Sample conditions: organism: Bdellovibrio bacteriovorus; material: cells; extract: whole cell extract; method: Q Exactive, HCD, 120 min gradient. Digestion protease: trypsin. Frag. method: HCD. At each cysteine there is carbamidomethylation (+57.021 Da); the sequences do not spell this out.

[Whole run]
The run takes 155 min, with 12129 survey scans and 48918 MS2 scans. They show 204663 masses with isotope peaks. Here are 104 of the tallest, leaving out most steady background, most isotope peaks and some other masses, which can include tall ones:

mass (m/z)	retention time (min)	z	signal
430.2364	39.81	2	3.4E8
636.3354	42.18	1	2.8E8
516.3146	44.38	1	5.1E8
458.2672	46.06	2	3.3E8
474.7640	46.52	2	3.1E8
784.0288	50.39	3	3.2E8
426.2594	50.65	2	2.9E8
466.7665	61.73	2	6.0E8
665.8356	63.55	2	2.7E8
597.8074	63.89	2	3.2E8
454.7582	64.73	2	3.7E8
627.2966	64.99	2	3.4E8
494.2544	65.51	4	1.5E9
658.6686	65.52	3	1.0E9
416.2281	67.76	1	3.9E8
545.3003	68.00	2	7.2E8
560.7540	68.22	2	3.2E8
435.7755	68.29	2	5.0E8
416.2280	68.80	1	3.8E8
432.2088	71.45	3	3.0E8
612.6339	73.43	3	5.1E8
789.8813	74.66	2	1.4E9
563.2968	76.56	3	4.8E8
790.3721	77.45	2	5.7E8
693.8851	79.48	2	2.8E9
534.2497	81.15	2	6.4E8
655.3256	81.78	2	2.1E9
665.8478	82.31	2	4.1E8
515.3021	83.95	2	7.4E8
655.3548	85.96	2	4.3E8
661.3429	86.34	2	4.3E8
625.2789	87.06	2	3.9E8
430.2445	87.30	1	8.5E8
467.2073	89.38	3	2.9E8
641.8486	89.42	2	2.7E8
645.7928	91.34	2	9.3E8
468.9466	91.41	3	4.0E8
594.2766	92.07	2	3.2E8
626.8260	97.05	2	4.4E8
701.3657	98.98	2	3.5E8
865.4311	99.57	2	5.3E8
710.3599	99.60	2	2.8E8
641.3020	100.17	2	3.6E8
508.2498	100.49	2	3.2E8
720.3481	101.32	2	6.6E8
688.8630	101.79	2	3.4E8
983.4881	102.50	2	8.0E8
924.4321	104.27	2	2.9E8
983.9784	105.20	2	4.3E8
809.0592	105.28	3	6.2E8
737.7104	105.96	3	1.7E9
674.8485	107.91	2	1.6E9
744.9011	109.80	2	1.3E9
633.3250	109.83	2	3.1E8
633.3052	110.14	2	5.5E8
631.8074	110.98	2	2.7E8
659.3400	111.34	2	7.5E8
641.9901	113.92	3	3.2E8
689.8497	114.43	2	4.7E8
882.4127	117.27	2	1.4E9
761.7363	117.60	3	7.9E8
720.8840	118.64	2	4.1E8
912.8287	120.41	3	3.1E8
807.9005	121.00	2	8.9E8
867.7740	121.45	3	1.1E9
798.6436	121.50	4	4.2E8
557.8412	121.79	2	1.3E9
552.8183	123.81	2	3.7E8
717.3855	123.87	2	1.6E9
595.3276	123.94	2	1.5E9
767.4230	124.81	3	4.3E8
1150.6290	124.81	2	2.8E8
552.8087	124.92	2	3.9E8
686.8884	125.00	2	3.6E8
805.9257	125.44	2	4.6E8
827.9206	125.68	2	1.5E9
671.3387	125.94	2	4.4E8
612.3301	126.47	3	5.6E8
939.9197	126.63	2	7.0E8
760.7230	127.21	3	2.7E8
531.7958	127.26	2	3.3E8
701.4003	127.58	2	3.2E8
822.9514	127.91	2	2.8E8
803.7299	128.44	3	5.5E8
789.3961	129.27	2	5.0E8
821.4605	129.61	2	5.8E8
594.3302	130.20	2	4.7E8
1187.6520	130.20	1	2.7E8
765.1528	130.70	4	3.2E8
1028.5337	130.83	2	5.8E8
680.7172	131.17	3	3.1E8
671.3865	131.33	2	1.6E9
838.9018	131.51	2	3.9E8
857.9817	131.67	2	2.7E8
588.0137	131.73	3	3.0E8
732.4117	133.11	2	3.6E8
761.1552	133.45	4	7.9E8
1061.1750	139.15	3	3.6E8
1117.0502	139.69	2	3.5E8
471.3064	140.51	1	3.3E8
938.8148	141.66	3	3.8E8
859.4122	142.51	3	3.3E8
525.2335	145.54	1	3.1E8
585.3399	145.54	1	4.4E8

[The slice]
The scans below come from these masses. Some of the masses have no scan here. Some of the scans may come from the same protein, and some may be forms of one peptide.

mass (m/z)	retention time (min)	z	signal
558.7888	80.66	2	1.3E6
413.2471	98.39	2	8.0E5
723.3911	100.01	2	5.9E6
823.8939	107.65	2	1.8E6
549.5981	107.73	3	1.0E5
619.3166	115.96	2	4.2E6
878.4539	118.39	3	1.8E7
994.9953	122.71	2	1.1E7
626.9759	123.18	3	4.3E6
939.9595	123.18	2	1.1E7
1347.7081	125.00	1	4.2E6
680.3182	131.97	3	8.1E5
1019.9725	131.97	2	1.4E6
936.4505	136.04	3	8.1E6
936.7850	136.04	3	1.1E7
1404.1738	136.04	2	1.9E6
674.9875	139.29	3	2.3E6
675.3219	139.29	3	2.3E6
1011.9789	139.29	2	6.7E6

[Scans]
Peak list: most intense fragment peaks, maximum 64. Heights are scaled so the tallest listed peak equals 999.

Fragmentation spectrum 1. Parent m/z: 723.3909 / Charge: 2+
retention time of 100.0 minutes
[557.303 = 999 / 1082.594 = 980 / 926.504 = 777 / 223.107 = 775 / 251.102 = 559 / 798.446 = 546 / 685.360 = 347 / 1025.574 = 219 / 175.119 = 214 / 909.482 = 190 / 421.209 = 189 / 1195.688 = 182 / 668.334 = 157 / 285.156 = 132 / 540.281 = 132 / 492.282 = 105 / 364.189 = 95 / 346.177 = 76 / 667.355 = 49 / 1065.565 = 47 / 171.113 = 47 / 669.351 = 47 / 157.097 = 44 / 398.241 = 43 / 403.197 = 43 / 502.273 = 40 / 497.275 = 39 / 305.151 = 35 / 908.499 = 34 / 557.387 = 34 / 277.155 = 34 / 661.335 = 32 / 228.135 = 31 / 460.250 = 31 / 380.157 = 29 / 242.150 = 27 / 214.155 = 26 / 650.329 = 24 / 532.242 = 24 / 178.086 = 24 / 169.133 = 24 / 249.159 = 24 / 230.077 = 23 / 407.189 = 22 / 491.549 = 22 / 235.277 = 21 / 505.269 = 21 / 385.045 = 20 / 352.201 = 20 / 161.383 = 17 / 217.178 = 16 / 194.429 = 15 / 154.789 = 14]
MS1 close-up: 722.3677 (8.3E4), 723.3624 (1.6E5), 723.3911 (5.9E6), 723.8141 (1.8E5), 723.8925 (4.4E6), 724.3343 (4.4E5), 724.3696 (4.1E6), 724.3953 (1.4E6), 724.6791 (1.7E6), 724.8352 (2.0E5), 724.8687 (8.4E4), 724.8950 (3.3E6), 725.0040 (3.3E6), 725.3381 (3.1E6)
Rank 1: SYIGVQIQPGLDR
Certainty: near certain, 99%
Next best: none close
Protein: ABC-type organic solvent transporter, solute-binding periplasmic protein (Bd3120, Q6MIN3)
Fragment matches:
[557.303 = 999 = y5 / 1082.594 = 980 = y10 / 926.504 = 777 = y8 / 223.107 = 775 = a2 / 251.102 = 559 = b2 / 798.446 = 546 = y7 / 685.360 = 347 = y6 / 1025.574 = 219 = y9 / 175.119 = 214 = y1 / 909.482 = 190 = y8-17 / 421.209 = 189 = b4 / 1195.688 = 182 = y11 / 668.334 = 157 = y6-17 / 285.156 = 132 = int. GVQ / 540.281 = 132 = y5-17 / 492.282 = 105 = ? / 364.189 = 95 = b3 / 346.177 = 76 = b3-18 / 667.355 = 49 = y6-18 / 1065.565 = 47 = y10-17 / 171.113 = 47 = int. IG / 669.351 = 47 = ? / 157.097 = 44 = int. GV / 398.241 = 43 = int. IGVQ / 403.197 = 43 = b4-18 / 502.273 = 40 = ? / 497.275 = 39 = ? / 305.151 = 35 = ? / 908.499 = 34 = y8-18 / 557.387 = 34 = ? / 277.155 = 34 = int. YI / 661.335 = 32 = ? / 228.135 = 31 = int. VQ / 460.250 = 31 = y4 / 380.157 = 29 = ? / 242.150 = 27 = int. QI / 214.155 = 26 = int. QI-28 / 650.329 = 24 = ? / 532.242 = 24 = ? / 178.086 = 24 = ? / 169.133 = 24 = ? / 249.159 = 24 = int. YI-28 / 230.077 = 23 = ? / 407.189 = 22 = ? / 491.549 = 22 = ? / 235.277 = 21 = ? / 505.269 = 21 = ? / 385.045 = 20 = ? / 352.201 = 20 = ? / 161.383 = 17 = ? / 217.178 = 16 = ? / 194.429 = 15 = ? / 154.789 = 14 = ?]

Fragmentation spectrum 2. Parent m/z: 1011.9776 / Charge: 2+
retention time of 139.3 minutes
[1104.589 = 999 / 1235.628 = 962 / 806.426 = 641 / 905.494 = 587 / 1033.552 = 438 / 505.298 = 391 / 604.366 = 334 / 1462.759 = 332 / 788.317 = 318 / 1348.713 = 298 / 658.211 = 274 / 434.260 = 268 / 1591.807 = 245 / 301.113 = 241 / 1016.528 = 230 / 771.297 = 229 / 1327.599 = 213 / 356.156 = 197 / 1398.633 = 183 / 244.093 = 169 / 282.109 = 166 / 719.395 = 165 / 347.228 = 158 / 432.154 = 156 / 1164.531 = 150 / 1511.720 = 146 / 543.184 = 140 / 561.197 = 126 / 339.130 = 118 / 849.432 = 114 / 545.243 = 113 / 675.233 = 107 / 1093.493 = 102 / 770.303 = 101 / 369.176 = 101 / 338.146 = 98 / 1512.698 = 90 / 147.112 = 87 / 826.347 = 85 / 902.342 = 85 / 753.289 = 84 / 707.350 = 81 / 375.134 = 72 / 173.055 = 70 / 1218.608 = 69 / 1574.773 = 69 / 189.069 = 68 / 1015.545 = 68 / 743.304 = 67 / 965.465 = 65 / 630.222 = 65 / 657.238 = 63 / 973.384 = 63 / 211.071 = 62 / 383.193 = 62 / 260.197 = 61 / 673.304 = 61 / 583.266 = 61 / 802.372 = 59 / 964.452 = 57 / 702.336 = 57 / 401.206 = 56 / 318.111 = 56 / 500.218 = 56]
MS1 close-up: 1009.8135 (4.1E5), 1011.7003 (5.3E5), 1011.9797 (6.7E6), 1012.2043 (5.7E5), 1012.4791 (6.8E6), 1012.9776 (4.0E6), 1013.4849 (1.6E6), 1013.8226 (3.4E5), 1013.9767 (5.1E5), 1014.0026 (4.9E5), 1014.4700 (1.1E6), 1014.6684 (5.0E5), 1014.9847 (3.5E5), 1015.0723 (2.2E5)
Rank 1: DGAGMENLMAQVSDVASSLK
Certainty: near certain, 99%
Next best: none close
Protein: ABC-type organic solvent transporter, solute-binding periplasmic protein (Bd3120, Q6MIN3)
Fragment matches:
[1104.589 = 999 = y11 / 1235.628 = 962 = y12 / 806.426 = 641 = y8 / 905.494 = 587 = y9 / 1033.552 = 438 = y10 / 505.298 = 391 = y5 / 604.366 = 334 = y6 / 1462.759 = 332 = y14 / 788.317 = 318 = b8 / 1348.713 = 298 = y13 / 658.211 = 274 = b7-17 / 434.260 = 268 = y4 / 1591.807 = 245 = y15 / 301.113 = 241 = b4 / 1016.528 = 230 = y10-17 / 771.297 = 229 = b8-17 / 1327.599 = 213 = ? / 356.156 = 197 = ? / 1398.633 = 183 = ? / 244.093 = 169 = b3 / 282.109 = 166 = ? / 719.395 = 165 = y7 / 347.228 = 158 = y3 / 432.154 = 156 = b5 / 1164.531 = 150 = ? / 1511.720 = 146 = ? / 543.184 = 140 = b6-18 / 561.197 = 126 = b6 / 339.130 = 118 = ? / 849.432 = 114 = ? / 545.243 = 113 = ? / 675.233 = 107 = b7 / 1093.493 = 102 = ? / 770.303 = 101 = ? / 369.176 = 101 = ? / 338.146 = 98 = ? / 1512.698 = 90 = ? / 147.112 = 87 = y1 / 826.347 = 85 = ? / 902.342 = 85 = b9-17 / 753.289 = 84 = ? / 707.350 = 81 = ? / 375.134 = 72 = int. MEN / 173.055 = 70 = b2 / 1218.608 = 69 = y12-17 / 1574.773 = 69 = y15-17 / 189.069 = 68 = int. GM / 1015.545 = 68 = y10-18 / 743.304 = 67 = ? / 965.465 = 65 = ? / 630.222 = 65 = ? / 657.238 = 63 = ? / 973.384 = 63 = b10-17 / 211.071 = 62 = ? / 383.193 = 62 = ? / 260.197 = 61 = y2 / 673.304 = 61 = ? / 583.266 = 61 = ? / 802.372 = 59 = ? / 964.452 = 57 = ? / 702.336 = 57 = ? / 401.206 = 56 = int. VSDV / 318.111 = 56 = int. GME / 500.218 = 56 = ?]

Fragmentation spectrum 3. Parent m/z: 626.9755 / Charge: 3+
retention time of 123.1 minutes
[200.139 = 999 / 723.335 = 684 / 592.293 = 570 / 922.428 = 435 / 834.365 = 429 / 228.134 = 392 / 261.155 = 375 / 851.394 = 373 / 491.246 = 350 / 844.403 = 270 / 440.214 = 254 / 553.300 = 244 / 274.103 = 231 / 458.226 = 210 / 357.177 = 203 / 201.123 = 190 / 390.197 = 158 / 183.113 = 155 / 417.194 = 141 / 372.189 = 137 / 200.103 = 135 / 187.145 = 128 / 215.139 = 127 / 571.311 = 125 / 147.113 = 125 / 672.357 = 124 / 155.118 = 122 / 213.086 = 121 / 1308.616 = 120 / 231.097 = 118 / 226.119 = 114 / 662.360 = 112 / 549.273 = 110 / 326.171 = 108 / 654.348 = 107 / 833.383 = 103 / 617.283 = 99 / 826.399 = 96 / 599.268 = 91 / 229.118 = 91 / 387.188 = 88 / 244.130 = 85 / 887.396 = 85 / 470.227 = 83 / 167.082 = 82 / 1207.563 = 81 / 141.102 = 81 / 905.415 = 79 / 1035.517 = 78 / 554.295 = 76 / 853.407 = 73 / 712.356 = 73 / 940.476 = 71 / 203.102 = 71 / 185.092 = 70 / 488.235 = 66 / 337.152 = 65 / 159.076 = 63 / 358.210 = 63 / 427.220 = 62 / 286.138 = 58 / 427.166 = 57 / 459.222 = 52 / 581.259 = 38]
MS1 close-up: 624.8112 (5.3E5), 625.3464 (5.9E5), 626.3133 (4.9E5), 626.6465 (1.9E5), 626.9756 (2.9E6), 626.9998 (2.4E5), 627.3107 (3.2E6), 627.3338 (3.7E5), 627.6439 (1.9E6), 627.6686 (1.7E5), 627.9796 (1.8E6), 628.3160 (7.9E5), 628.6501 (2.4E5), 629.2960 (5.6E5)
Rank 1: NIETLTGDLAQMTTENK
Certainty: near certain, 99%
Next best: none close
Protein: ABC-type organic solvent transporter, solute-binding periplasmic protein (Bd3120, Q6MIN3)
Fragment matches:
[200.139 = 999 = a2 / 723.335 = 684 = y6 / 592.293 = 570 = y5 / 922.428 = 435 = y8 / 834.365 = 429 = y7-17 / 228.134 = 392 = b2 / 261.155 = 375 = y2 / 851.394 = 373 = y7 / 491.246 = 350 = y4 / 844.403 = 270 = b8 / 440.214 = 254 = b4-18 / 553.300 = 244 = b5-18 / 274.103 = 231 = int. TGD / 458.226 = 210 = b4 / 357.177 = 203 = b3 / 201.123 = 190 = int. DL-28 / 390.197 = 158 = y3 / 183.113 = 155 = ? / 417.194 = 141 = y7-18(2+) / 372.189 = 137 = y3-18 / 200.103 = 135 = int. AQ / 187.145 = 128 = int. TL-28 / 215.139 = 127 = int. TL / 571.311 = 125 = b5 / 147.113 = 125 = y1 / 672.357 = 124 = b6 / 155.118 = 122 = ? / 213.086 = 121 = int. ET-18 / 1308.616 = 120 = y12 / 231.097 = 118 = int. ET / 226.119 = 114 = ? / 662.360 = 112 = ? / 549.273 = 110 = ? / 326.171 = 108 = ? / 654.348 = 107 = b6-18 / 833.383 = 103 = y7-18 / 617.283 = 99 = ? / 826.399 = 96 = y15(2+) / 599.268 = 91 = ? / 229.118 = 91 = int. DL / 387.188 = 88 = int. LTGD / 244.130 = 85 = y2-17 / 887.396 = 85 = ? / 470.227 = 83 = ? / 167.082 = 82 = ? / 1207.563 = 81 = y11 / 141.102 = 81 = ? / 905.415 = 79 = ? / 1035.517 = 78 = y9 / 554.295 = 76 = ? / 853.407 = 73 = ? / 712.356 = 73 = b7-17 / 940.476 = 71 = ? / 203.102 = 71 = int. TT / 185.092 = 70 = int. TT-18 / 488.235 = 66 = ? / 337.152 = 65 = ? / 159.076 = 63 = int. TG / 358.210 = 63 = ? / 427.220 = 62 = ? / 286.138 = 58 = int. GDL / 427.166 = 57 = ? / 459.222 = 52 = ? / 581.259 = 38 = ?]

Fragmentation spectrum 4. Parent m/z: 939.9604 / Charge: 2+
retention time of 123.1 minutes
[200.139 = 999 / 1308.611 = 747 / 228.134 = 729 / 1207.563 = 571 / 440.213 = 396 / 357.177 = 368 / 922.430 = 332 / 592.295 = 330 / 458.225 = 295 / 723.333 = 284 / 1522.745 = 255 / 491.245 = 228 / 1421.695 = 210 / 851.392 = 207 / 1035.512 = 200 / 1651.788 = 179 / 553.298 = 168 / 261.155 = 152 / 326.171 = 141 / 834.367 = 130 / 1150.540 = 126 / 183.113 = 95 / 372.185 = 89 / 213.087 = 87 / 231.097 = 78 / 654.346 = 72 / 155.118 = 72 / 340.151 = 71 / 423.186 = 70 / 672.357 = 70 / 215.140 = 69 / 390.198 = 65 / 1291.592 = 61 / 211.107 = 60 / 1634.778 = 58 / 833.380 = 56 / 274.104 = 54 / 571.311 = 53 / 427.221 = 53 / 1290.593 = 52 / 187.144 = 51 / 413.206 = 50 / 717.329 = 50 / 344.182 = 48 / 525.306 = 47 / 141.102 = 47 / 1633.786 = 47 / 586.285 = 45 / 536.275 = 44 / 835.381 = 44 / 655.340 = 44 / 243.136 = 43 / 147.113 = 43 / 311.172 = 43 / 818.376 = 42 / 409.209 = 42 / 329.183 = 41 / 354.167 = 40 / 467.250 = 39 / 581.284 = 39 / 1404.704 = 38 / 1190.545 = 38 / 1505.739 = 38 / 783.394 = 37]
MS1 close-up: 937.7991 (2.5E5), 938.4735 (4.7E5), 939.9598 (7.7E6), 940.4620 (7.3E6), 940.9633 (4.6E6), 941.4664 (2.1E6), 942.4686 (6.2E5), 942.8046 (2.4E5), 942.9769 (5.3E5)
Same neutral mass as scan 3, at another charge and at about the same time. Shared peaks include scan 3's y4, y5, y6, y7, y8, y9, y11 and y12.
Rank 1: NIETLTGDLAQMTTENK
Certainty: near certain, 99%
Next best: none close
Protein: ABC-type organic solvent transporter, solute-binding periplasmic protein (Bd3120, Q6MIN3)
Fragment matches:
[200.139 = 999 = a2 / 1308.611 = 747 = y12 / 228.134 = 729 = b2 / 1207.563 = 571 = y11 / 440.213 = 396 = b4-18 / 357.177 = 368 = b3 / 922.430 = 332 = y8 / 592.295 = 330 = y5 / 458.225 = 295 = b4 / 723.333 = 284 = y6 / 1522.745 = 255 = y14 / 491.245 = 228 = y4 / 1421.695 = 210 = y13 / 851.392 = 207 = y7 / 1035.512 = 200 = y9 / 1651.788 = 179 = y15 / 553.298 = 168 = b5-18 / 261.155 = 152 = y2 / 326.171 = 141 = int. IET-18 / 834.367 = 130 = y7-17 / 1150.540 = 126 = y10 / 183.113 = 95 = ? / 372.185 = 89 = y3-18 / 213.087 = 87 = int. ET-18 / 231.097 = 78 = int. ET / 654.346 = 72 = b6-18 / 155.118 = 72 = ? / 340.151 = 71 = b3-17 / 423.186 = 70 = ? / 672.357 = 70 = b6 / 215.140 = 69 = int. TL / 390.198 = 65 = y3 / 1291.592 = 61 = y12-17 / 211.107 = 60 = b2-17 / 1634.778 = 58 = y15-18+i / 833.380 = 56 = y7-18 / 274.104 = 54 = int. TGD / 571.311 = 53 = b5 / 427.221 = 53 = ? / 1290.593 = 52 = y12-18 / 187.144 = 51 = int. TL-28 / 413.206 = 50 = ? / 717.329 = 50 = ? / 344.182 = 48 = int. IET / 525.306 = 47 = ? / 141.102 = 47 = ? / 1633.786 = 47 = y15-18 / 586.285 = 45 = ? / 536.275 = 44 = ? / 835.381 = 44 = ? / 655.340 = 44 = ? / 243.136 = 43 = int. IE / 147.113 = 43 = y1 / 311.172 = 43 = ? / 818.376 = 42 = ? / 409.209 = 42 = ? / 329.183 = 41 = a3 / 354.167 = 40 = ? / 467.250 = 39 = ? / 581.284 = 39 = ? / 1404.704 = 38 = ? / 1190.545 = 38 = y11-17 / 1505.739 = 38 = ? / 783.394 = 37 = ?]

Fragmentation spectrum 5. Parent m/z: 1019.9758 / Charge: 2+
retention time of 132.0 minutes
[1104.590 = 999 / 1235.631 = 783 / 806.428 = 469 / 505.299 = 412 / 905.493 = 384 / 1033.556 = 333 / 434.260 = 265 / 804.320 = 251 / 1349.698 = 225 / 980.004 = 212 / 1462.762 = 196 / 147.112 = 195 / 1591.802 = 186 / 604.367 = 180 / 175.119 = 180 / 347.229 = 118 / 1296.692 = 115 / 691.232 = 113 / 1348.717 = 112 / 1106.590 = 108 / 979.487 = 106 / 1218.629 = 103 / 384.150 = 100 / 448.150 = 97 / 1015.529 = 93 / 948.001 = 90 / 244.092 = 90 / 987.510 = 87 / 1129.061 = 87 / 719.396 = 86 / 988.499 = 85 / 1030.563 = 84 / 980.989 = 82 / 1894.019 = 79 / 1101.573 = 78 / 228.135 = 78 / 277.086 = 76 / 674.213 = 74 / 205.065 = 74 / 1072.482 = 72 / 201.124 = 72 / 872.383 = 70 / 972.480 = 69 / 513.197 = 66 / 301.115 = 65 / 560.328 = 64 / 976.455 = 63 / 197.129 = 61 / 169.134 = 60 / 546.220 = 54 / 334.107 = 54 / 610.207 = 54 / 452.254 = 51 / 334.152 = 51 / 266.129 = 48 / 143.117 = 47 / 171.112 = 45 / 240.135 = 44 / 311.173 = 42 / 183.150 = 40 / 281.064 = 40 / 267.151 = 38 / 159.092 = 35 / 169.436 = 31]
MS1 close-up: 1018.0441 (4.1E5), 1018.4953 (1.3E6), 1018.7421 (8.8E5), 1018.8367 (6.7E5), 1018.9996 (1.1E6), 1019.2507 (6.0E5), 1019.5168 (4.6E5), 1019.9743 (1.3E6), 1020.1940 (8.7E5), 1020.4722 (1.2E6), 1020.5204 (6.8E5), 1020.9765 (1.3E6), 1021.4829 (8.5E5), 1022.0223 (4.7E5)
Against scan 2, the neutral mass is about 16.00 Da heavier. Recurring here: scan 2's y8, y9, y10, y11, y12, y13, y14 and y15. Moved by the same mass: that scan's b5 to 448.150, b7 to 691.232, b8 to 804.320.
Rank 1: DGAGM(+15.99)ENLMAQVSDVASSLK
Certainty: near certain, 99%
Next best: none close
Protein: ABC-type organic solvent transporter, solute-binding periplasmic protein (Bd3120, Q6MIN3)
Fragment matches:
[1104.590 = 999 = y11 / 1235.631 = 783 = y12 / 806.428 = 469 = y8 / 505.299 = 412 = y5 / 905.493 = 384 = y9 / 1033.556 = 333 = y10 / 434.260 = 265 = y4 / 804.320 = 251 = b8 / 1349.698 = 225 = ? / 980.004 = 212 = ? / 1462.762 = 196 = y14 / 147.112 = 195 = y1 / 1591.802 = 186 = y15 / 604.367 = 180 = y6 / 175.119 = 180 = ? / 347.229 = 118 = y3 / 1296.692 = 115 = ? / 691.232 = 113 = b7 / 1348.717 = 112 = y13 / 1106.590 = 108 = ? / 979.487 = 106 = ? / 1218.629 = 103 = ? / 384.150 = 100 = b5-64 / 448.150 = 97 = b5 / 1015.529 = 93 = ? / 948.001 = 90 = ? / 244.092 = 90 = b3 / 987.510 = 87 = ? / 1129.061 = 87 = ? / 719.396 = 86 = y7 / 988.499 = 85 = ? / 1030.563 = 84 = ? / 980.989 = 82 = ? / 1894.019 = 79 = ? / 1101.573 = 78 = ? / 228.135 = 78 = int. NL / 277.086 = 76 = int. M(+15.99)E / 674.213 = 74 = b7-17 / 205.065 = 74 = int. GM(+15.99) / 1072.482 = 72 = ? / 201.124 = 72 = int. SL / 872.383 = 70 = ? / 972.480 = 69 = ? / 513.197 = 66 = b6-64 / 301.115 = 65 = b4 / 560.328 = 64 = ? / 976.455 = 63 = ? / 197.129 = 61 = ? / 169.134 = 60 = ? / 546.220 = 54 = ? / 334.107 = 54 = int. GM(+15.99)E / 610.207 = 54 = ? / 452.254 = 51 = ? / 334.152 = 51 = ? / 266.129 = 48 = ? / 143.117 = 47 = int. VA-28 / 171.112 = 45 = int. VA / 240.135 = 44 = ? / 311.173 = 42 = ? / 183.150 = 40 = ? / 281.064 = 40 = ? / 267.151 = 38 = ? / 159.092 = 35 = ? / 169.436 = 31 = ?]

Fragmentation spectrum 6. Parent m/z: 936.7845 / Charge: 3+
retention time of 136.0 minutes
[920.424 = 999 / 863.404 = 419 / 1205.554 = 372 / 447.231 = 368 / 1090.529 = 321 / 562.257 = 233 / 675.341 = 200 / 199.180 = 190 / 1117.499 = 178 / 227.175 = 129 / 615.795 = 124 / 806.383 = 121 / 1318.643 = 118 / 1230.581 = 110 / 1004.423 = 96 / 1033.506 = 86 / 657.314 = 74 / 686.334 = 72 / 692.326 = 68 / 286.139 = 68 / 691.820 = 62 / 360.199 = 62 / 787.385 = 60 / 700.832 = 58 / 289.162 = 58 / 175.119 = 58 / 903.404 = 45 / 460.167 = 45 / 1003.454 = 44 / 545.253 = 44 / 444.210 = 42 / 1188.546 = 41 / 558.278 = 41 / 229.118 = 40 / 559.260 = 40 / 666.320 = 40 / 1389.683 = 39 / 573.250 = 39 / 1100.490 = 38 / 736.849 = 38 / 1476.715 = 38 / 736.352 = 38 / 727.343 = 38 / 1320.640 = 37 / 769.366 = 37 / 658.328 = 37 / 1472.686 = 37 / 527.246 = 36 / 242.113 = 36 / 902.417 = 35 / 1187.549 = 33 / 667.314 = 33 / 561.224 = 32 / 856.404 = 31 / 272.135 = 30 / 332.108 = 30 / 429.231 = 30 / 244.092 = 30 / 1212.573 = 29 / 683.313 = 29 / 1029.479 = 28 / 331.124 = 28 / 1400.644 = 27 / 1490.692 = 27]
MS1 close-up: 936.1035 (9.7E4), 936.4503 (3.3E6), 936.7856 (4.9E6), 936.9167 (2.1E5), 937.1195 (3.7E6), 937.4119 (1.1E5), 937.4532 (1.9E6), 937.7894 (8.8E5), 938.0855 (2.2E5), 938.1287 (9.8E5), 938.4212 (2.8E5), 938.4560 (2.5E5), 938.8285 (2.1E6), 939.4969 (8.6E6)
Rank 1: LISDEQTSENLTSAIDGLGGMLDSANR as its M+1 isotope
Certainty: near certain, 99%
Next best: none close
Protein: ABC-type organic solvent transporter, solute-binding periplasmic protein (Bd3120, Q6MIN3)
Fragment matches:
[920.424 = 999 = y9 / 863.404 = 419 = y8 / 1205.554 = 372 = y12 / 447.231 = 368 = y4 / 1090.529 = 321 = y11 / 562.257 = 233 = y5 / 675.341 = 200 = y6 / 199.180 = 190 = a2 / 1117.499 = 178 = b10 / 227.175 = 129 = b2 / 615.795 = 124 = ? / 806.383 = 121 = y7 / 1318.643 = 118 = y13 / 1230.581 = 110 = b11 / 1004.423 = 96 = ? / 1033.506 = 86 = y10 / 657.314 = 74 = ? / 686.334 = 72 = b6 / 692.326 = 68 = ? / 286.139 = 68 = int. IDG / 691.820 = 62 = ? / 360.199 = 62 = y3 / 787.385 = 60 = b7 / 700.832 = 58 = ? / 289.162 = 58 = y2 / 175.119 = 58 = y1 / 903.404 = 45 = y9-17 / 460.167 = 45 = int. SDEQ / 1003.454 = 44 = b9 / 545.253 = 44 = ? / 444.210 = 42 = int. SENL / 1188.546 = 41 = y12-18+i / 558.278 = 41 = b5 / 229.118 = 40 = int. ID / 559.260 = 40 = ? / 666.320 = 40 = ? / 1389.683 = 39 = y14 / 573.250 = 39 = ? / 1100.490 = 38 = ? / 736.849 = 38 = ? / 1476.715 = 38 = y15 / 736.352 = 38 = ? / 727.343 = 38 = ? / 1320.640 = 37 = ? / 769.366 = 37 = b7-18 / 658.328 = 37 = ? / 1472.686 = 37 = b14-17 / 527.246 = 36 = ? / 242.113 = 36 = ? / 902.417 = 35 = y9-18 / 1187.549 = 33 = y12-18 / 667.314 = 33 = ? / 561.224 = 32 = ? / 856.404 = 31 = b8-18 / 272.135 = 30 = y2-17 / 332.108 = 30 = int. SDE / 429.231 = 30 = b4 / 244.092 = 30 = int. EN / 1212.573 = 29 = b11-18 / 683.313 = 29 = ? / 1029.479 = 28 = ? / 331.124 = 28 = int. SEN / 1400.644 = 27 = b13-18 / 1490.692 = 27 = ?]

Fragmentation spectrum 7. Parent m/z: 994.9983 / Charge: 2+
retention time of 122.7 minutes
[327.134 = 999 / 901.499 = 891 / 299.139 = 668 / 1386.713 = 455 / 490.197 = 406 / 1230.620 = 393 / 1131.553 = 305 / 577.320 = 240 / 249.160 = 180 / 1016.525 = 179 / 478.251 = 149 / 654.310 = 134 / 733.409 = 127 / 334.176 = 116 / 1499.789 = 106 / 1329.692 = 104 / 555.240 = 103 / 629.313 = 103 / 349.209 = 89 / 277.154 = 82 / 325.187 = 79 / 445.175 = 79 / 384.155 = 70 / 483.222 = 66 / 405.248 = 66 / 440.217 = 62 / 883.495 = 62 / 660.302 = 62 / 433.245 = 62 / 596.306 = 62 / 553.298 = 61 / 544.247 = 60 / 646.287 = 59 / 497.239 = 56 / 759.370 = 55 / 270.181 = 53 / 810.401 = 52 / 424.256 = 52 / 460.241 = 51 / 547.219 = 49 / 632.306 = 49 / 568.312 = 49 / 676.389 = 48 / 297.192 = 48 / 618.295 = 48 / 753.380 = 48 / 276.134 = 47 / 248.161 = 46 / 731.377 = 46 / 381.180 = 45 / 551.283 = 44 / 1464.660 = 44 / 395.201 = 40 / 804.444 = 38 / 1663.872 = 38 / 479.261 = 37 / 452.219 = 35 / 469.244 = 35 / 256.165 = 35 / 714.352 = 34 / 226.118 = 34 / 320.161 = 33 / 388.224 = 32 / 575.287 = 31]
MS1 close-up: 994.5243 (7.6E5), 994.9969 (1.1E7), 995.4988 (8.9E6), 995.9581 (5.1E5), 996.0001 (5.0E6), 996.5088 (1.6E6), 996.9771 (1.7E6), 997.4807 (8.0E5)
Rank 1: YYYIGVVDDPAGVVETTK
Certainty: near certain, 99%
Next best: none close
Protein: ABC-type organic solvent transporter, solute-binding periplasmic protein (Bd3120, Q6MIN3)
Fragment matches:
[327.134 = 999 = b2 / 901.499 = 891 = y9 / 299.139 = 668 = a2 / 1386.713 = 455 = y14 / 490.197 = 406 = b3 / 1230.620 = 393 = y12 / 1131.553 = 305 = y11 / 577.320 = 240 = y5 / 249.160 = 180 = int. YI-28 / 1016.525 = 179 = y10 / 478.251 = 149 = y4 / 654.310 = 134 = ? / 733.409 = 127 = y7 / 334.176 = 116 = int. YIG / 1499.789 = 106 = y15 / 1329.692 = 104 = y13 / 555.240 = 103 = ? / 629.313 = 103 = ? / 349.209 = 89 = y3 / 277.154 = 82 = int. YI / 325.187 = 79 = int. PAGV / 445.175 = 79 = ? / 384.155 = 70 = ? / 483.222 = 66 = ? / 405.248 = 66 = ? / 440.217 = 62 = int. YYI / 883.495 = 62 = y9-18 / 660.302 = 62 = b5 / 433.245 = 62 = int. YIGV / 596.306 = 62 = ? / 553.298 = 61 = int. PAGVVE / 544.247 = 60 = ? / 646.287 = 59 = ? / 497.239 = 56 = int. YYIG / 759.370 = 55 = b6 / 270.181 = 53 = int. IGV / 810.401 = 52 = ? / 424.256 = 52 = int. PAGVV / 460.241 = 51 = y4-18 / 547.219 = 49 = ? / 632.306 = 49 = a5 / 568.312 = 49 = ? / 676.389 = 48 = y6 / 297.192 = 48 = ? / 618.295 = 48 = ? / 753.380 = 48 = ? / 276.134 = 47 = ? / 248.161 = 46 = y2 / 731.377 = 46 = a6 / 381.180 = 45 = ? / 551.283 = 44 = ? / 1464.660 = 44 = ? / 395.201 = 40 = ? / 804.444 = 38 = y8 / 1663.872 = 38 = ? / 479.261 = 37 = ? / 452.219 = 35 = ? / 469.244 = 35 = ? / 256.165 = 35 = int. GVV / 714.352 = 34 = ? / 226.118 = 34 = int. PAG / 320.161 = 33 = ? / 388.224 = 32 = ? / 575.287 = 31 = ?]

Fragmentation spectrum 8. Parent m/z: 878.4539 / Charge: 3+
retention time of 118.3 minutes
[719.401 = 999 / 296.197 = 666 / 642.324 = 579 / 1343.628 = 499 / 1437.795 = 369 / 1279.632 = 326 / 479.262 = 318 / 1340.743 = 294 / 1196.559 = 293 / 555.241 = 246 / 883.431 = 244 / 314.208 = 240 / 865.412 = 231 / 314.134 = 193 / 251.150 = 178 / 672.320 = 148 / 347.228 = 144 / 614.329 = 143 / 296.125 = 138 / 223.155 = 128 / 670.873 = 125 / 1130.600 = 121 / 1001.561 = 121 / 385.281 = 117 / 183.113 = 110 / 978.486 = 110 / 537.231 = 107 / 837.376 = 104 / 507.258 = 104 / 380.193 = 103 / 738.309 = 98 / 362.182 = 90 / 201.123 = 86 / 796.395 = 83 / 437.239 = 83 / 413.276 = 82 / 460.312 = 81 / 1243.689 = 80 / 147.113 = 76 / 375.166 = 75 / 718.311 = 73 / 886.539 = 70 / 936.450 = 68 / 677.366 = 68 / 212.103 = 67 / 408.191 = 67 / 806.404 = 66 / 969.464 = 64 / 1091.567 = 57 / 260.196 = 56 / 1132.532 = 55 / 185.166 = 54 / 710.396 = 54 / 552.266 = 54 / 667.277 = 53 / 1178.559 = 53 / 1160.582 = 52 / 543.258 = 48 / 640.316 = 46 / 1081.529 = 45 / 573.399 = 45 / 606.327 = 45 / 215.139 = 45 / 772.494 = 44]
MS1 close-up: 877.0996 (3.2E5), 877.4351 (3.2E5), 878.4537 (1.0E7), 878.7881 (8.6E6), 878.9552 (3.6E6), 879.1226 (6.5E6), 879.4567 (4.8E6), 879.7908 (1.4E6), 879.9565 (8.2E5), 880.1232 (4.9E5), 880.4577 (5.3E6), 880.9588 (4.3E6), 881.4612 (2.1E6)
Rank 1: HIEVYPGSPTDPPLEDNAQILSIK
Certainty: near certain, 99%
Next best: none close
Protein: ABC-type organic solvent transporter, solute-binding periplasmic protein (Bd3120, Q6MIN3)
Fragment matches:
[719.401 = 999 = y13(2+) / 296.197 = 666 = ? / 642.324 = 579 = b5 / 1343.628 = 499 = ? / 1437.795 = 369 = y13 / 1279.632 = 326 = ? / 479.262 = 318 = b4 / 1340.743 = 294 = y12 / 1196.559 = 293 = b11 / 555.241 = 246 = int. PGSPTD / 883.431 = 244 = b8 / 314.208 = 240 = ? / 865.412 = 231 = b8-18 / 314.134 = 193 = int. PTD / 251.150 = 178 = b2 / 672.320 = 148 = ? / 347.228 = 144 = y3 / 614.329 = 143 = a5 / 296.125 = 138 = int. PTD-18 / 223.155 = 128 = a2 / 670.873 = 125 = y12(2+) / 1130.600 = 121 = y10 / 1001.561 = 121 = y9 / 385.281 = 117 = ? / 183.113 = 110 = ? / 978.486 = 110 = ? / 537.231 = 107 = ? / 837.376 = 104 = ? / 507.258 = 104 = ? / 380.193 = 103 = b3 / 738.309 = 98 = ? / 362.182 = 90 = b3-18 / 201.123 = 86 = ? / 796.395 = 83 = b7 / 437.239 = 83 = int. PPLE / 413.276 = 82 = ? / 460.312 = 81 = y4 / 1243.689 = 80 = y11 / 147.113 = 76 = y1 / 375.166 = 75 = ? / 718.311 = 73 = ? / 886.539 = 70 = y8 / 936.450 = 68 = ? / 677.366 = 68 = ? / 212.103 = 67 = ? / 408.191 = 67 = ? / 806.404 = 66 = ? / 969.464 = 64 = ? / 1091.567 = 57 = ? / 260.196 = 56 = y2 / 1132.532 = 55 = ? / 185.166 = 54 = ? / 710.396 = 54 = y13-18(2+) / 552.266 = 54 = int. PPLED / 667.277 = 53 = ? / 1178.559 = 53 = ? / 1160.582 = 52 = ? / 543.258 = 48 = ? / 640.316 = 46 = ? / 1081.529 = 45 = b10 / 573.399 = 45 = y5 / 606.327 = 45 = ? / 215.139 = 45 = ? / 772.494 = 44 = y7]
Probable co-eluting peptide: VTLVPNYYEAVVNM(+15.99)K (2+, m/z 878.45): b2 201.123, b3 314.208, y3 408.191, b4 413.276, y4 507.258, y5 606.327, y6 677.366, y7 806.404, y8 969.464, y9 1132.532, y11 1343.628

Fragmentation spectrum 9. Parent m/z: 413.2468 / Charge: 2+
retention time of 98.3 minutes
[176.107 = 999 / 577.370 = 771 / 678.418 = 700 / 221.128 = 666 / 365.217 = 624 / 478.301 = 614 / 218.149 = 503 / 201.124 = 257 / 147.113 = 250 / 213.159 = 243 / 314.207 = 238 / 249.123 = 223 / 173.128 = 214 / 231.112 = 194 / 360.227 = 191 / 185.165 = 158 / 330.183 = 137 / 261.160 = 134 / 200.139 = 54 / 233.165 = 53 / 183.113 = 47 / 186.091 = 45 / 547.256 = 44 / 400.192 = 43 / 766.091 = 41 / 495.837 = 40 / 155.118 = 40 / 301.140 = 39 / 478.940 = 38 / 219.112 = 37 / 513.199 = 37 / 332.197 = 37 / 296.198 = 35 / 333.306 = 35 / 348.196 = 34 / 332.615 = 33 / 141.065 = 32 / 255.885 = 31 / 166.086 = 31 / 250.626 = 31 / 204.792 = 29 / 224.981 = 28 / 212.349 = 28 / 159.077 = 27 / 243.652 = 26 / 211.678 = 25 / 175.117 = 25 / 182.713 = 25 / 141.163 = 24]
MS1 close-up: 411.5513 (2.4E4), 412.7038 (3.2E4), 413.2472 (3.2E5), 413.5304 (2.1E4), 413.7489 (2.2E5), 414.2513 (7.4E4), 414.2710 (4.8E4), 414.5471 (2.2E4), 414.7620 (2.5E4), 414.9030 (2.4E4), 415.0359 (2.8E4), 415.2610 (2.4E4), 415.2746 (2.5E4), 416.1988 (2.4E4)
Rank 1: FTVLFAK
Certainty: near certain, 99%
Next best: none close
Protein: ABC-type organic solvent transporter, solute-binding periplasmic protein (Bd3120, Q6MIN3)
Fragment matches:
[176.107 = 999 = ? / 577.370 = 771 = y5 / 678.418 = 700 = y6 / 221.128 = 666 = a2 / 365.217 = 624 = y3 / 478.301 = 614 = y4 / 218.149 = 503 = y2 / 201.124 = 257 = y2-17 / 147.113 = 250 = y1 / 213.159 = 243 = int. VL / 314.207 = 238 = int. TVL / 249.123 = 223 = b2 / 173.128 = 214 = ? / 231.112 = 194 = b2-18 / 360.227 = 191 = int. VLF / 185.165 = 158 = int. VL-28 / 330.183 = 137 = b3-18 / 261.160 = 134 = int. LF / 200.139 = 54 = y2-18 / 233.165 = 53 = int. LF-28 / 183.113 = 47 = ? / 186.091 = 45 = ? / 547.256 = 44 = ? / 400.192 = 43 = ? / 766.091 = 41 = ? / 495.837 = 40 = ? / 155.118 = 40 = ? / 301.140 = 39 = ? / 478.940 = 38 = ? / 219.112 = 37 = int. FA / 513.199 = 37 = ? / 332.197 = 37 = int. LFA / 296.198 = 35 = int. TVL-18 / 333.306 = 35 = ? / 348.196 = 34 = ? / 332.615 = 33 = ? / 141.065 = 32 = ? / 255.885 = 31 = ? / 166.086 = 31 = ? / 250.626 = 31 = ? / 204.792 = 29 = ? / 224.981 = 28 = ? / 212.349 = 28 = ? / 159.077 = 27 = ? / 243.652 = 26 = ? / 211.678 = 25 = ? / 175.117 = 25 = ? / 182.713 = 25 = ? / 141.163 = 24 = ?]

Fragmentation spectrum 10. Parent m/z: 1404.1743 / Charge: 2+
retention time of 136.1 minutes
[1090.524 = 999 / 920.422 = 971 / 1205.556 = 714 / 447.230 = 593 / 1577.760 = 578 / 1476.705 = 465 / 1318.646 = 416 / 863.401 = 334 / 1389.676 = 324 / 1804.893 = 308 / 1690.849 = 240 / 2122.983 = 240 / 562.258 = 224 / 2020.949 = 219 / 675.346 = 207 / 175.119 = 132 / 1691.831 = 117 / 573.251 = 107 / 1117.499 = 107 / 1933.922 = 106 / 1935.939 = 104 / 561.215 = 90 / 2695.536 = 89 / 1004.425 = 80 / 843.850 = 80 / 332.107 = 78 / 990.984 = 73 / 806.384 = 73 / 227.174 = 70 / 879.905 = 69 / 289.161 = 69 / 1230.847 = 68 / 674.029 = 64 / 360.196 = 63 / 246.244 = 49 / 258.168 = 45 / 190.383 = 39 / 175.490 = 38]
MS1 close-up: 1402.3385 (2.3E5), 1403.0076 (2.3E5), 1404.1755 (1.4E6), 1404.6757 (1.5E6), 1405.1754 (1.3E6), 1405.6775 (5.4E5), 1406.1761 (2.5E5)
Rank 1: LISDEQTSENLTSAIDGLGGMLDSANR
Certainty: near certain, 99%
Next best: none close
Protein: ABC-type organic solvent transporter, solute-binding periplasmic protein (Bd3120, Q6MIN3)
Fragment matches:
[1090.524 = 999 = y11 / 920.422 = 971 = y9 / 1205.556 = 714 = y12 / 447.230 = 593 = y4 / 1577.760 = 578 = y16 / 1476.705 = 465 = y15 / 1318.646 = 416 = y13 / 863.401 = 334 = y8 / 1389.676 = 324 = y14 / 1804.893 = 308 = y18 / 1690.849 = 240 = y17 / 2122.983 = 240 = ? / 562.258 = 224 = y5 / 2020.949 = 219 = y20 / 675.346 = 207 = y6 / 175.119 = 132 = y1 / 1691.831 = 117 = ? / 573.251 = 107 = ? / 1117.499 = 107 = b10 / 1933.922 = 106 = y19 / 1935.939 = 104 = ? / 561.215 = 90 = ? / 2695.536 = 89 = ? / 1004.425 = 80 = ? / 843.850 = 80 = ? / 332.107 = 78 = int. SDE / 990.984 = 73 = ? / 806.384 = 73 = y7 / 227.174 = 70 = b2 / 879.905 = 69 = ? / 289.161 = 69 = y2 / 1230.847 = 68 = ? / 674.029 = 64 = ? / 360.196 = 63 = y3 / 246.244 = 49 = ? / 258.168 = 45 = ? / 190.383 = 39 = ? / 175.490 = 38 = ?]

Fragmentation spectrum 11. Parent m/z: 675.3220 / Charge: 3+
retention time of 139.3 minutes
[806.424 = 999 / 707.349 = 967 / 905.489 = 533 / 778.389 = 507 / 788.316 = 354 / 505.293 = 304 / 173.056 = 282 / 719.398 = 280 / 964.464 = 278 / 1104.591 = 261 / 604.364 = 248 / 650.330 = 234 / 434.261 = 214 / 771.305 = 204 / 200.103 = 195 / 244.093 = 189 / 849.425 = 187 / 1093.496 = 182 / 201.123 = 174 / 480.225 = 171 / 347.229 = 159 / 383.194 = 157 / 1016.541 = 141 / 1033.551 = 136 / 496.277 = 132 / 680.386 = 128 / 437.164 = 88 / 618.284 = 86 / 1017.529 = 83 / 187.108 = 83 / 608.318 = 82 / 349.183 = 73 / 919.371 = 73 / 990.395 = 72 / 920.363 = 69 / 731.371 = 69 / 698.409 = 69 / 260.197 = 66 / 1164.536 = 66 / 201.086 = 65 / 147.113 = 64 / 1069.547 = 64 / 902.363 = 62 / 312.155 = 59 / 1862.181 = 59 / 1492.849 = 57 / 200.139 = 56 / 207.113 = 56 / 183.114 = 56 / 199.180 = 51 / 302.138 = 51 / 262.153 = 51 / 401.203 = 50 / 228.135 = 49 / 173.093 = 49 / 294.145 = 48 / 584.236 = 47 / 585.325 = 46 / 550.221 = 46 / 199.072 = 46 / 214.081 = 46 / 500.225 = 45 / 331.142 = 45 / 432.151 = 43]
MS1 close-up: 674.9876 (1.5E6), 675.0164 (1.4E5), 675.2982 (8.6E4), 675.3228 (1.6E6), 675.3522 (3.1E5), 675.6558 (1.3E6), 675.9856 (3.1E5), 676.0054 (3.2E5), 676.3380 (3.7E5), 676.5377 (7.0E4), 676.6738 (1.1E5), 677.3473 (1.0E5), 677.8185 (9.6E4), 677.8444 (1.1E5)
Rank 1: DGAGMENLMAQVSDVASSLK as its M+1 isotope
Certainty: near certain, 99%
Next best: none close
Protein: ABC-type organic solvent transporter, solute-binding periplasmic protein (Bd3120, Q6MIN3)
Fragment matches:
[806.424 = 999 = y8 / 707.349 = 967 = ? / 905.489 = 533 = y9 / 778.389 = 507 = ? / 788.316 = 354 = b8 / 505.293 = 304 = y5 / 173.056 = 282 = b2 / 719.398 = 280 = y7 / 964.464 = 278 = ? / 1104.591 = 261 = y11 / 604.364 = 248 = y6 / 650.330 = 234 = ? / 434.261 = 214 = y4 / 771.305 = 204 = b8-17 / 200.103 = 195 = int. AQ / 244.093 = 189 = b3 / 849.425 = 187 = ? / 1093.496 = 182 = ? / 201.123 = 174 = int. SL / 480.225 = 171 = ? / 347.229 = 159 = y3 / 383.194 = 157 = ? / 1016.541 = 141 = ? / 1033.551 = 136 = y10 / 496.277 = 132 = ? / 680.386 = 128 = ? / 437.164 = 88 = ? / 618.284 = 86 = ? / 1017.529 = 83 = ? / 187.108 = 83 = int. VS / 608.318 = 82 = ? / 349.183 = 73 = ? / 919.371 = 73 = b9 / 990.395 = 72 = b10 / 920.363 = 69 = ? / 731.371 = 69 = ? / 698.409 = 69 = ? / 260.197 = 66 = y2 / 1164.536 = 66 = ? / 201.086 = 65 = ? / 147.113 = 64 = y1 / 1069.547 = 64 = ? / 902.363 = 62 = ? / 312.155 = 59 = ? / 1862.181 = 59 = ? / 1492.849 = 57 = ? / 200.139 = 56 = int. NL-28 / 207.113 = 56 = ? / 183.114 = 56 = int. SL-18 / 199.180 = 51 = ? / 302.138 = 51 = ? / 262.153 = 51 = ? / 401.203 = 50 = int. VSDV / 228.135 = 49 = int. NL / 173.093 = 49 = ? / 294.145 = 48 = ? / 584.236 = 47 = ? / 585.325 = 46 = ? / 550.221 = 46 = ? / 199.072 = 46 = ? / 214.081 = 46 = ? / 500.225 = 45 = ? / 331.142 = 45 = int. MAQ / 432.151 = 43 = b5]

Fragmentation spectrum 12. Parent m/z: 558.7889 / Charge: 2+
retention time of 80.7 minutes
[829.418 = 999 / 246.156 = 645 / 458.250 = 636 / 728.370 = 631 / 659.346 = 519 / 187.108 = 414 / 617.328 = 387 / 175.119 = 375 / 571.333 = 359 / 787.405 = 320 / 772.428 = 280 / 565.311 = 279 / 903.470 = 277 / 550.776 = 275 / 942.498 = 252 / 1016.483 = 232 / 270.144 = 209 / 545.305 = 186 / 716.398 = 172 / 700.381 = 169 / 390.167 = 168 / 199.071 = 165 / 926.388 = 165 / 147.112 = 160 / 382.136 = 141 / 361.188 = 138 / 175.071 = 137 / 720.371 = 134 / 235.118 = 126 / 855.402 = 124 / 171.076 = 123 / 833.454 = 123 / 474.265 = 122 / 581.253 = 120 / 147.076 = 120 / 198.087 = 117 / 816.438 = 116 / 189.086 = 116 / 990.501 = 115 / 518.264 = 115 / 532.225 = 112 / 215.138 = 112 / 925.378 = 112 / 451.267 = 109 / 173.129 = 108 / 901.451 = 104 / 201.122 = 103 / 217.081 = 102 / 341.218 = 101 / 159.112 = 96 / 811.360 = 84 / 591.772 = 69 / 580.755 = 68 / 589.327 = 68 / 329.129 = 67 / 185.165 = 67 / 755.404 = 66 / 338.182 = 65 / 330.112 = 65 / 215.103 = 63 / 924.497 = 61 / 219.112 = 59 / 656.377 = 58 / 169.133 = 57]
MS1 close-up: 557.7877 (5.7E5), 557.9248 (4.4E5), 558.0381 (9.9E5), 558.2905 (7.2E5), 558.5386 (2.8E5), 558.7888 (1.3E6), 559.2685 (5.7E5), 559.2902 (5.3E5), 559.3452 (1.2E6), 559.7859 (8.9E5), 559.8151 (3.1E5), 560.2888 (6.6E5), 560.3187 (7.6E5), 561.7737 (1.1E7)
Rank 1: SSLTYNLYR
Certainty: near certain, 99%
Next best: none close
Protein: ABC-type organic solvent transporter, solute-binding periplasmic protein (Bd3120, Q6MIN3)
Fragment matches:
[829.418 = 999 = y6 / 246.156 = 645 = ? / 458.250 = 636 = ? / 728.370 = 631 = y5 / 659.346 = 519 = ? / 187.108 = 414 = ? / 617.328 = 387 = ? / 175.119 = 375 = y1 / 571.333 = 359 = ? / 787.405 = 320 = ? / 772.428 = 280 = ? / 565.311 = 279 = y4 / 903.470 = 277 = ? / 550.776 = 275 = ? / 942.498 = 252 = y7 / 1016.483 = 232 = ? / 270.144 = 209 = b3-18 / 545.305 = 186 = ? / 716.398 = 172 = ? / 700.381 = 169 = ? / 390.167 = 168 = ? / 199.071 = 165 = ? / 926.388 = 165 = ? / 147.112 = 160 = ? / 382.136 = 141 = ? / 361.188 = 138 = ? / 175.071 = 137 = b2 / 720.371 = 134 = ? / 235.118 = 126 = ? / 855.402 = 124 = ? / 171.076 = 123 = ? / 833.454 = 123 = ? / 474.265 = 122 = ? / 581.253 = 120 = ? / 147.076 = 120 = a2 / 198.087 = 117 = ? / 816.438 = 116 = ? / 189.086 = 116 = ? / 990.501 = 115 = ? / 518.264 = 115 = ? / 532.225 = 112 = ? / 215.138 = 112 = ? / 925.378 = 112 = ? / 451.267 = 109 = y3 / 173.129 = 108 = ? / 901.451 = 104 = ? / 201.122 = 103 = ? / 217.081 = 102 = ? / 341.218 = 101 = ? / 159.112 = 96 = ? / 811.360 = 84 = ? / 591.772 = 69 = ? / 580.755 = 68 = ? / 589.327 = 68 = ? / 329.129 = 67 = ? / 185.165 = 67 = ? / 755.404 = 66 = ? / 338.182 = 65 = y2 / 330.112 = 65 = ? / 215.103 = 63 = ? / 924.497 = 61 = y7-18 / 219.112 = 59 = ? / 656.377 = 58 = ? / 169.133 = 57 = ?]

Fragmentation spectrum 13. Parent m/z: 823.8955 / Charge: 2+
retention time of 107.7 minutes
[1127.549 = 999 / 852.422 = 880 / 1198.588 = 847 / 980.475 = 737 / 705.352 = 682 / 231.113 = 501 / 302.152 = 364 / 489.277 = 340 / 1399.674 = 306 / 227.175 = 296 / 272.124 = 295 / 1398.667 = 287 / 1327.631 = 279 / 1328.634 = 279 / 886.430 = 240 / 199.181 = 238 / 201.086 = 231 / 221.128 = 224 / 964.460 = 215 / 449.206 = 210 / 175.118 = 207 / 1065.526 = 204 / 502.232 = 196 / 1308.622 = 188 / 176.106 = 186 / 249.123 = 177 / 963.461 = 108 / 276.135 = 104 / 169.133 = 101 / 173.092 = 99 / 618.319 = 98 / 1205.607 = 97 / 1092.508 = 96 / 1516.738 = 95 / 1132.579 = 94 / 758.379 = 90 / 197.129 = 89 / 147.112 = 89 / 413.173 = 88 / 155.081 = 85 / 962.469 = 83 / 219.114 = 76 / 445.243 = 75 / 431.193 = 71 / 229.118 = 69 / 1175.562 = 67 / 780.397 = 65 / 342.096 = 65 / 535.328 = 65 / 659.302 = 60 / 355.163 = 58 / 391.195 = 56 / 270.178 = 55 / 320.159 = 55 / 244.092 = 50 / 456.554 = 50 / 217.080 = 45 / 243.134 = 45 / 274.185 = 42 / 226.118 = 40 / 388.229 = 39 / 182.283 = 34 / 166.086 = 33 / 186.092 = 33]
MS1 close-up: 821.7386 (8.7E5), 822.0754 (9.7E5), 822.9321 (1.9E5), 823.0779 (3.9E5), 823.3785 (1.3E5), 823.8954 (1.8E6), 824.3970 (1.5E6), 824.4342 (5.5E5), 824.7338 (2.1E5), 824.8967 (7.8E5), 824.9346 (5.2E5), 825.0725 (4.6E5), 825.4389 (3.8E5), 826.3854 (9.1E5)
Rank 1: FTAEAFQFSETNVR
Certainty: near certain, 99%
Next best: none close
Protein: ABC-type organic solvent transporter, solute-binding periplasmic protein (Bd3120, Q6MIN3)
Fragment matches:
[1127.549 = 999 = y9 / 852.422 = 880 = y7 / 1198.588 = 847 = y10 / 980.475 = 737 = y8 / 705.352 = 682 = y6 / 231.113 = 501 = b2-18 / 302.152 = 364 = b3-18 / 489.277 = 340 = y4 / 1399.674 = 306 = y12+i / 227.175 = 296 = ? / 272.124 = 295 = int. AEA / 1398.667 = 287 = y12 / 1327.631 = 279 = y11 / 1328.634 = 279 = y11+i / 886.430 = 240 = ? / 199.181 = 238 = ? / 201.086 = 231 = int. AE / 221.128 = 224 = a2 / 964.460 = 215 = ? / 449.206 = 210 = b4 / 175.118 = 207 = y1 / 1065.526 = 204 = ? / 502.232 = 196 = b5-18 / 1308.622 = 188 = ? / 176.106 = 186 = ? / 249.123 = 177 = b2 / 963.461 = 108 = y8-17 / 276.135 = 104 = int. FQ / 169.133 = 101 = ? / 173.092 = 99 = int. TA / 618.319 = 98 = y5 / 1205.607 = 97 = ? / 1092.508 = 96 = ? / 1516.738 = 95 = ? / 1132.579 = 94 = ? / 758.379 = 90 = ? / 197.129 = 89 = ? / 147.112 = 89 = ? / 413.173 = 88 = ? / 155.081 = 85 = int. TA-18 / 962.469 = 83 = y8-18 / 219.114 = 76 = int. AF / 445.243 = 75 = ? / 431.193 = 71 = b4-18 / 229.118 = 69 = ? / 1175.562 = 67 = ? / 780.397 = 65 = ? / 342.096 = 65 = ? / 535.328 = 65 = ? / 659.302 = 60 = ? / 355.163 = 58 = ? / 391.195 = 56 = ? / 270.178 = 55 = ? / 320.159 = 55 = b3 / 244.092 = 50 = ? / 456.554 = 50 = ? / 217.080 = 45 = int. SE / 243.134 = 45 = ? / 274.185 = 42 = y2 / 226.118 = 40 = ? / 388.229 = 39 = y3 / 182.283 = 34 = ? / 166.086 = 33 = ? / 186.092 = 33 = ?]

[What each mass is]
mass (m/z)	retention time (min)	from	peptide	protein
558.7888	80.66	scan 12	SSLTYNLYR	ABC-type organic solvent transporter, solute-binding periplasmic protein (Q6MIN3)
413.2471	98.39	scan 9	FTVLFAK	ABC-type organic solvent transporter, solute-binding periplasmic protein (Q6MIN3)
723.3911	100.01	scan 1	SYIGVQIQPGLDR	ABC-type organic solvent transporter, solute-binding periplasmic protein (Q6MIN3)
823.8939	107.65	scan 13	FTAEAFQFSETNVR	ABC-type organic solvent transporter, solute-binding periplasmic protein (Q6MIN3)
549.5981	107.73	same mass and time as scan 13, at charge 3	FTAEAFQFSETNVR	ABC-type organic solvent transporter, solute-binding periplasmic protein (Q6MIN3)
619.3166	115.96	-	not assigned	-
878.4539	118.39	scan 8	HIEVYPGSPTDPPLEDNAQILSIK	ABC-type organic solvent transporter, solute-binding periplasmic protein (Q6MIN3)
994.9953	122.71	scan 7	YYYIGVVDDPAGVVETTK	ABC-type organic solvent transporter, solute-binding periplasmic protein (Q6MIN3)
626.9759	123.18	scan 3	NIETLTGDLAQMTTENK	ABC-type organic solvent transporter, solute-binding periplasmic protein (Q6MIN3)
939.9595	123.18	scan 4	NIETLTGDLAQMTTENK	ABC-type organic solvent transporter, solute-binding periplasmic protein (Q6MIN3)
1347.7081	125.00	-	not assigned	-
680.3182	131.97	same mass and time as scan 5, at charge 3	DGAGM(+15.99)ENLMAQVSDVASSLK	ABC-type organic solvent transporter, solute-binding periplasmic protein (Q6MIN3)
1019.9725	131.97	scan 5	DGAGM(+15.99)ENLMAQVSDVASSLK	ABC-type organic solvent transporter, solute-binding periplasmic protein (Q6MIN3)
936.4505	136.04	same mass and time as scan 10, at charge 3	LISDEQTSENLTSAIDGLGGMLDSANR	ABC-type organic solvent transporter, solute-binding periplasmic protein (Q6MIN3)
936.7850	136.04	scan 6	LISDEQTSENLTSAIDGLGGMLDSANR as its M+1 isotope	ABC-type organic solvent transporter, solute-binding periplasmic protein (Q6MIN3)
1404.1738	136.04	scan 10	LISDEQTSENLTSAIDGLGGMLDSANR	ABC-type organic solvent transporter, solute-binding periplasmic protein (Q6MIN3)
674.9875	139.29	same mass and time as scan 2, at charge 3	DGAGMENLMAQVSDVASSLK	ABC-type organic solvent transporter, solute-binding periplasmic protein (Q6MIN3)
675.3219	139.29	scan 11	DGAGMENLMAQVSDVASSLK as its M+1 isotope	ABC-type organic solvent transporter, solute-binding periplasmic protein (Q6MIN3)
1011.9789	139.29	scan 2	DGAGMENLMAQVSDVASSLK	ABC-type organic solvent transporter, solute-binding periplasmic protein (Q6MIN3)

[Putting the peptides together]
- Scans 1, 2, 3, 4, 5, 6, 7, 8, 9, 10, 11, 12 and 13: 9 peptides of ABC-type organic solvent transporter, solute-binding periplasmic protein (Bd3120, Q6MIN3). These scans cover residues 108-151, 177-193, 253-279, 299-329, 357-363 and 394-416 of its 458 residues.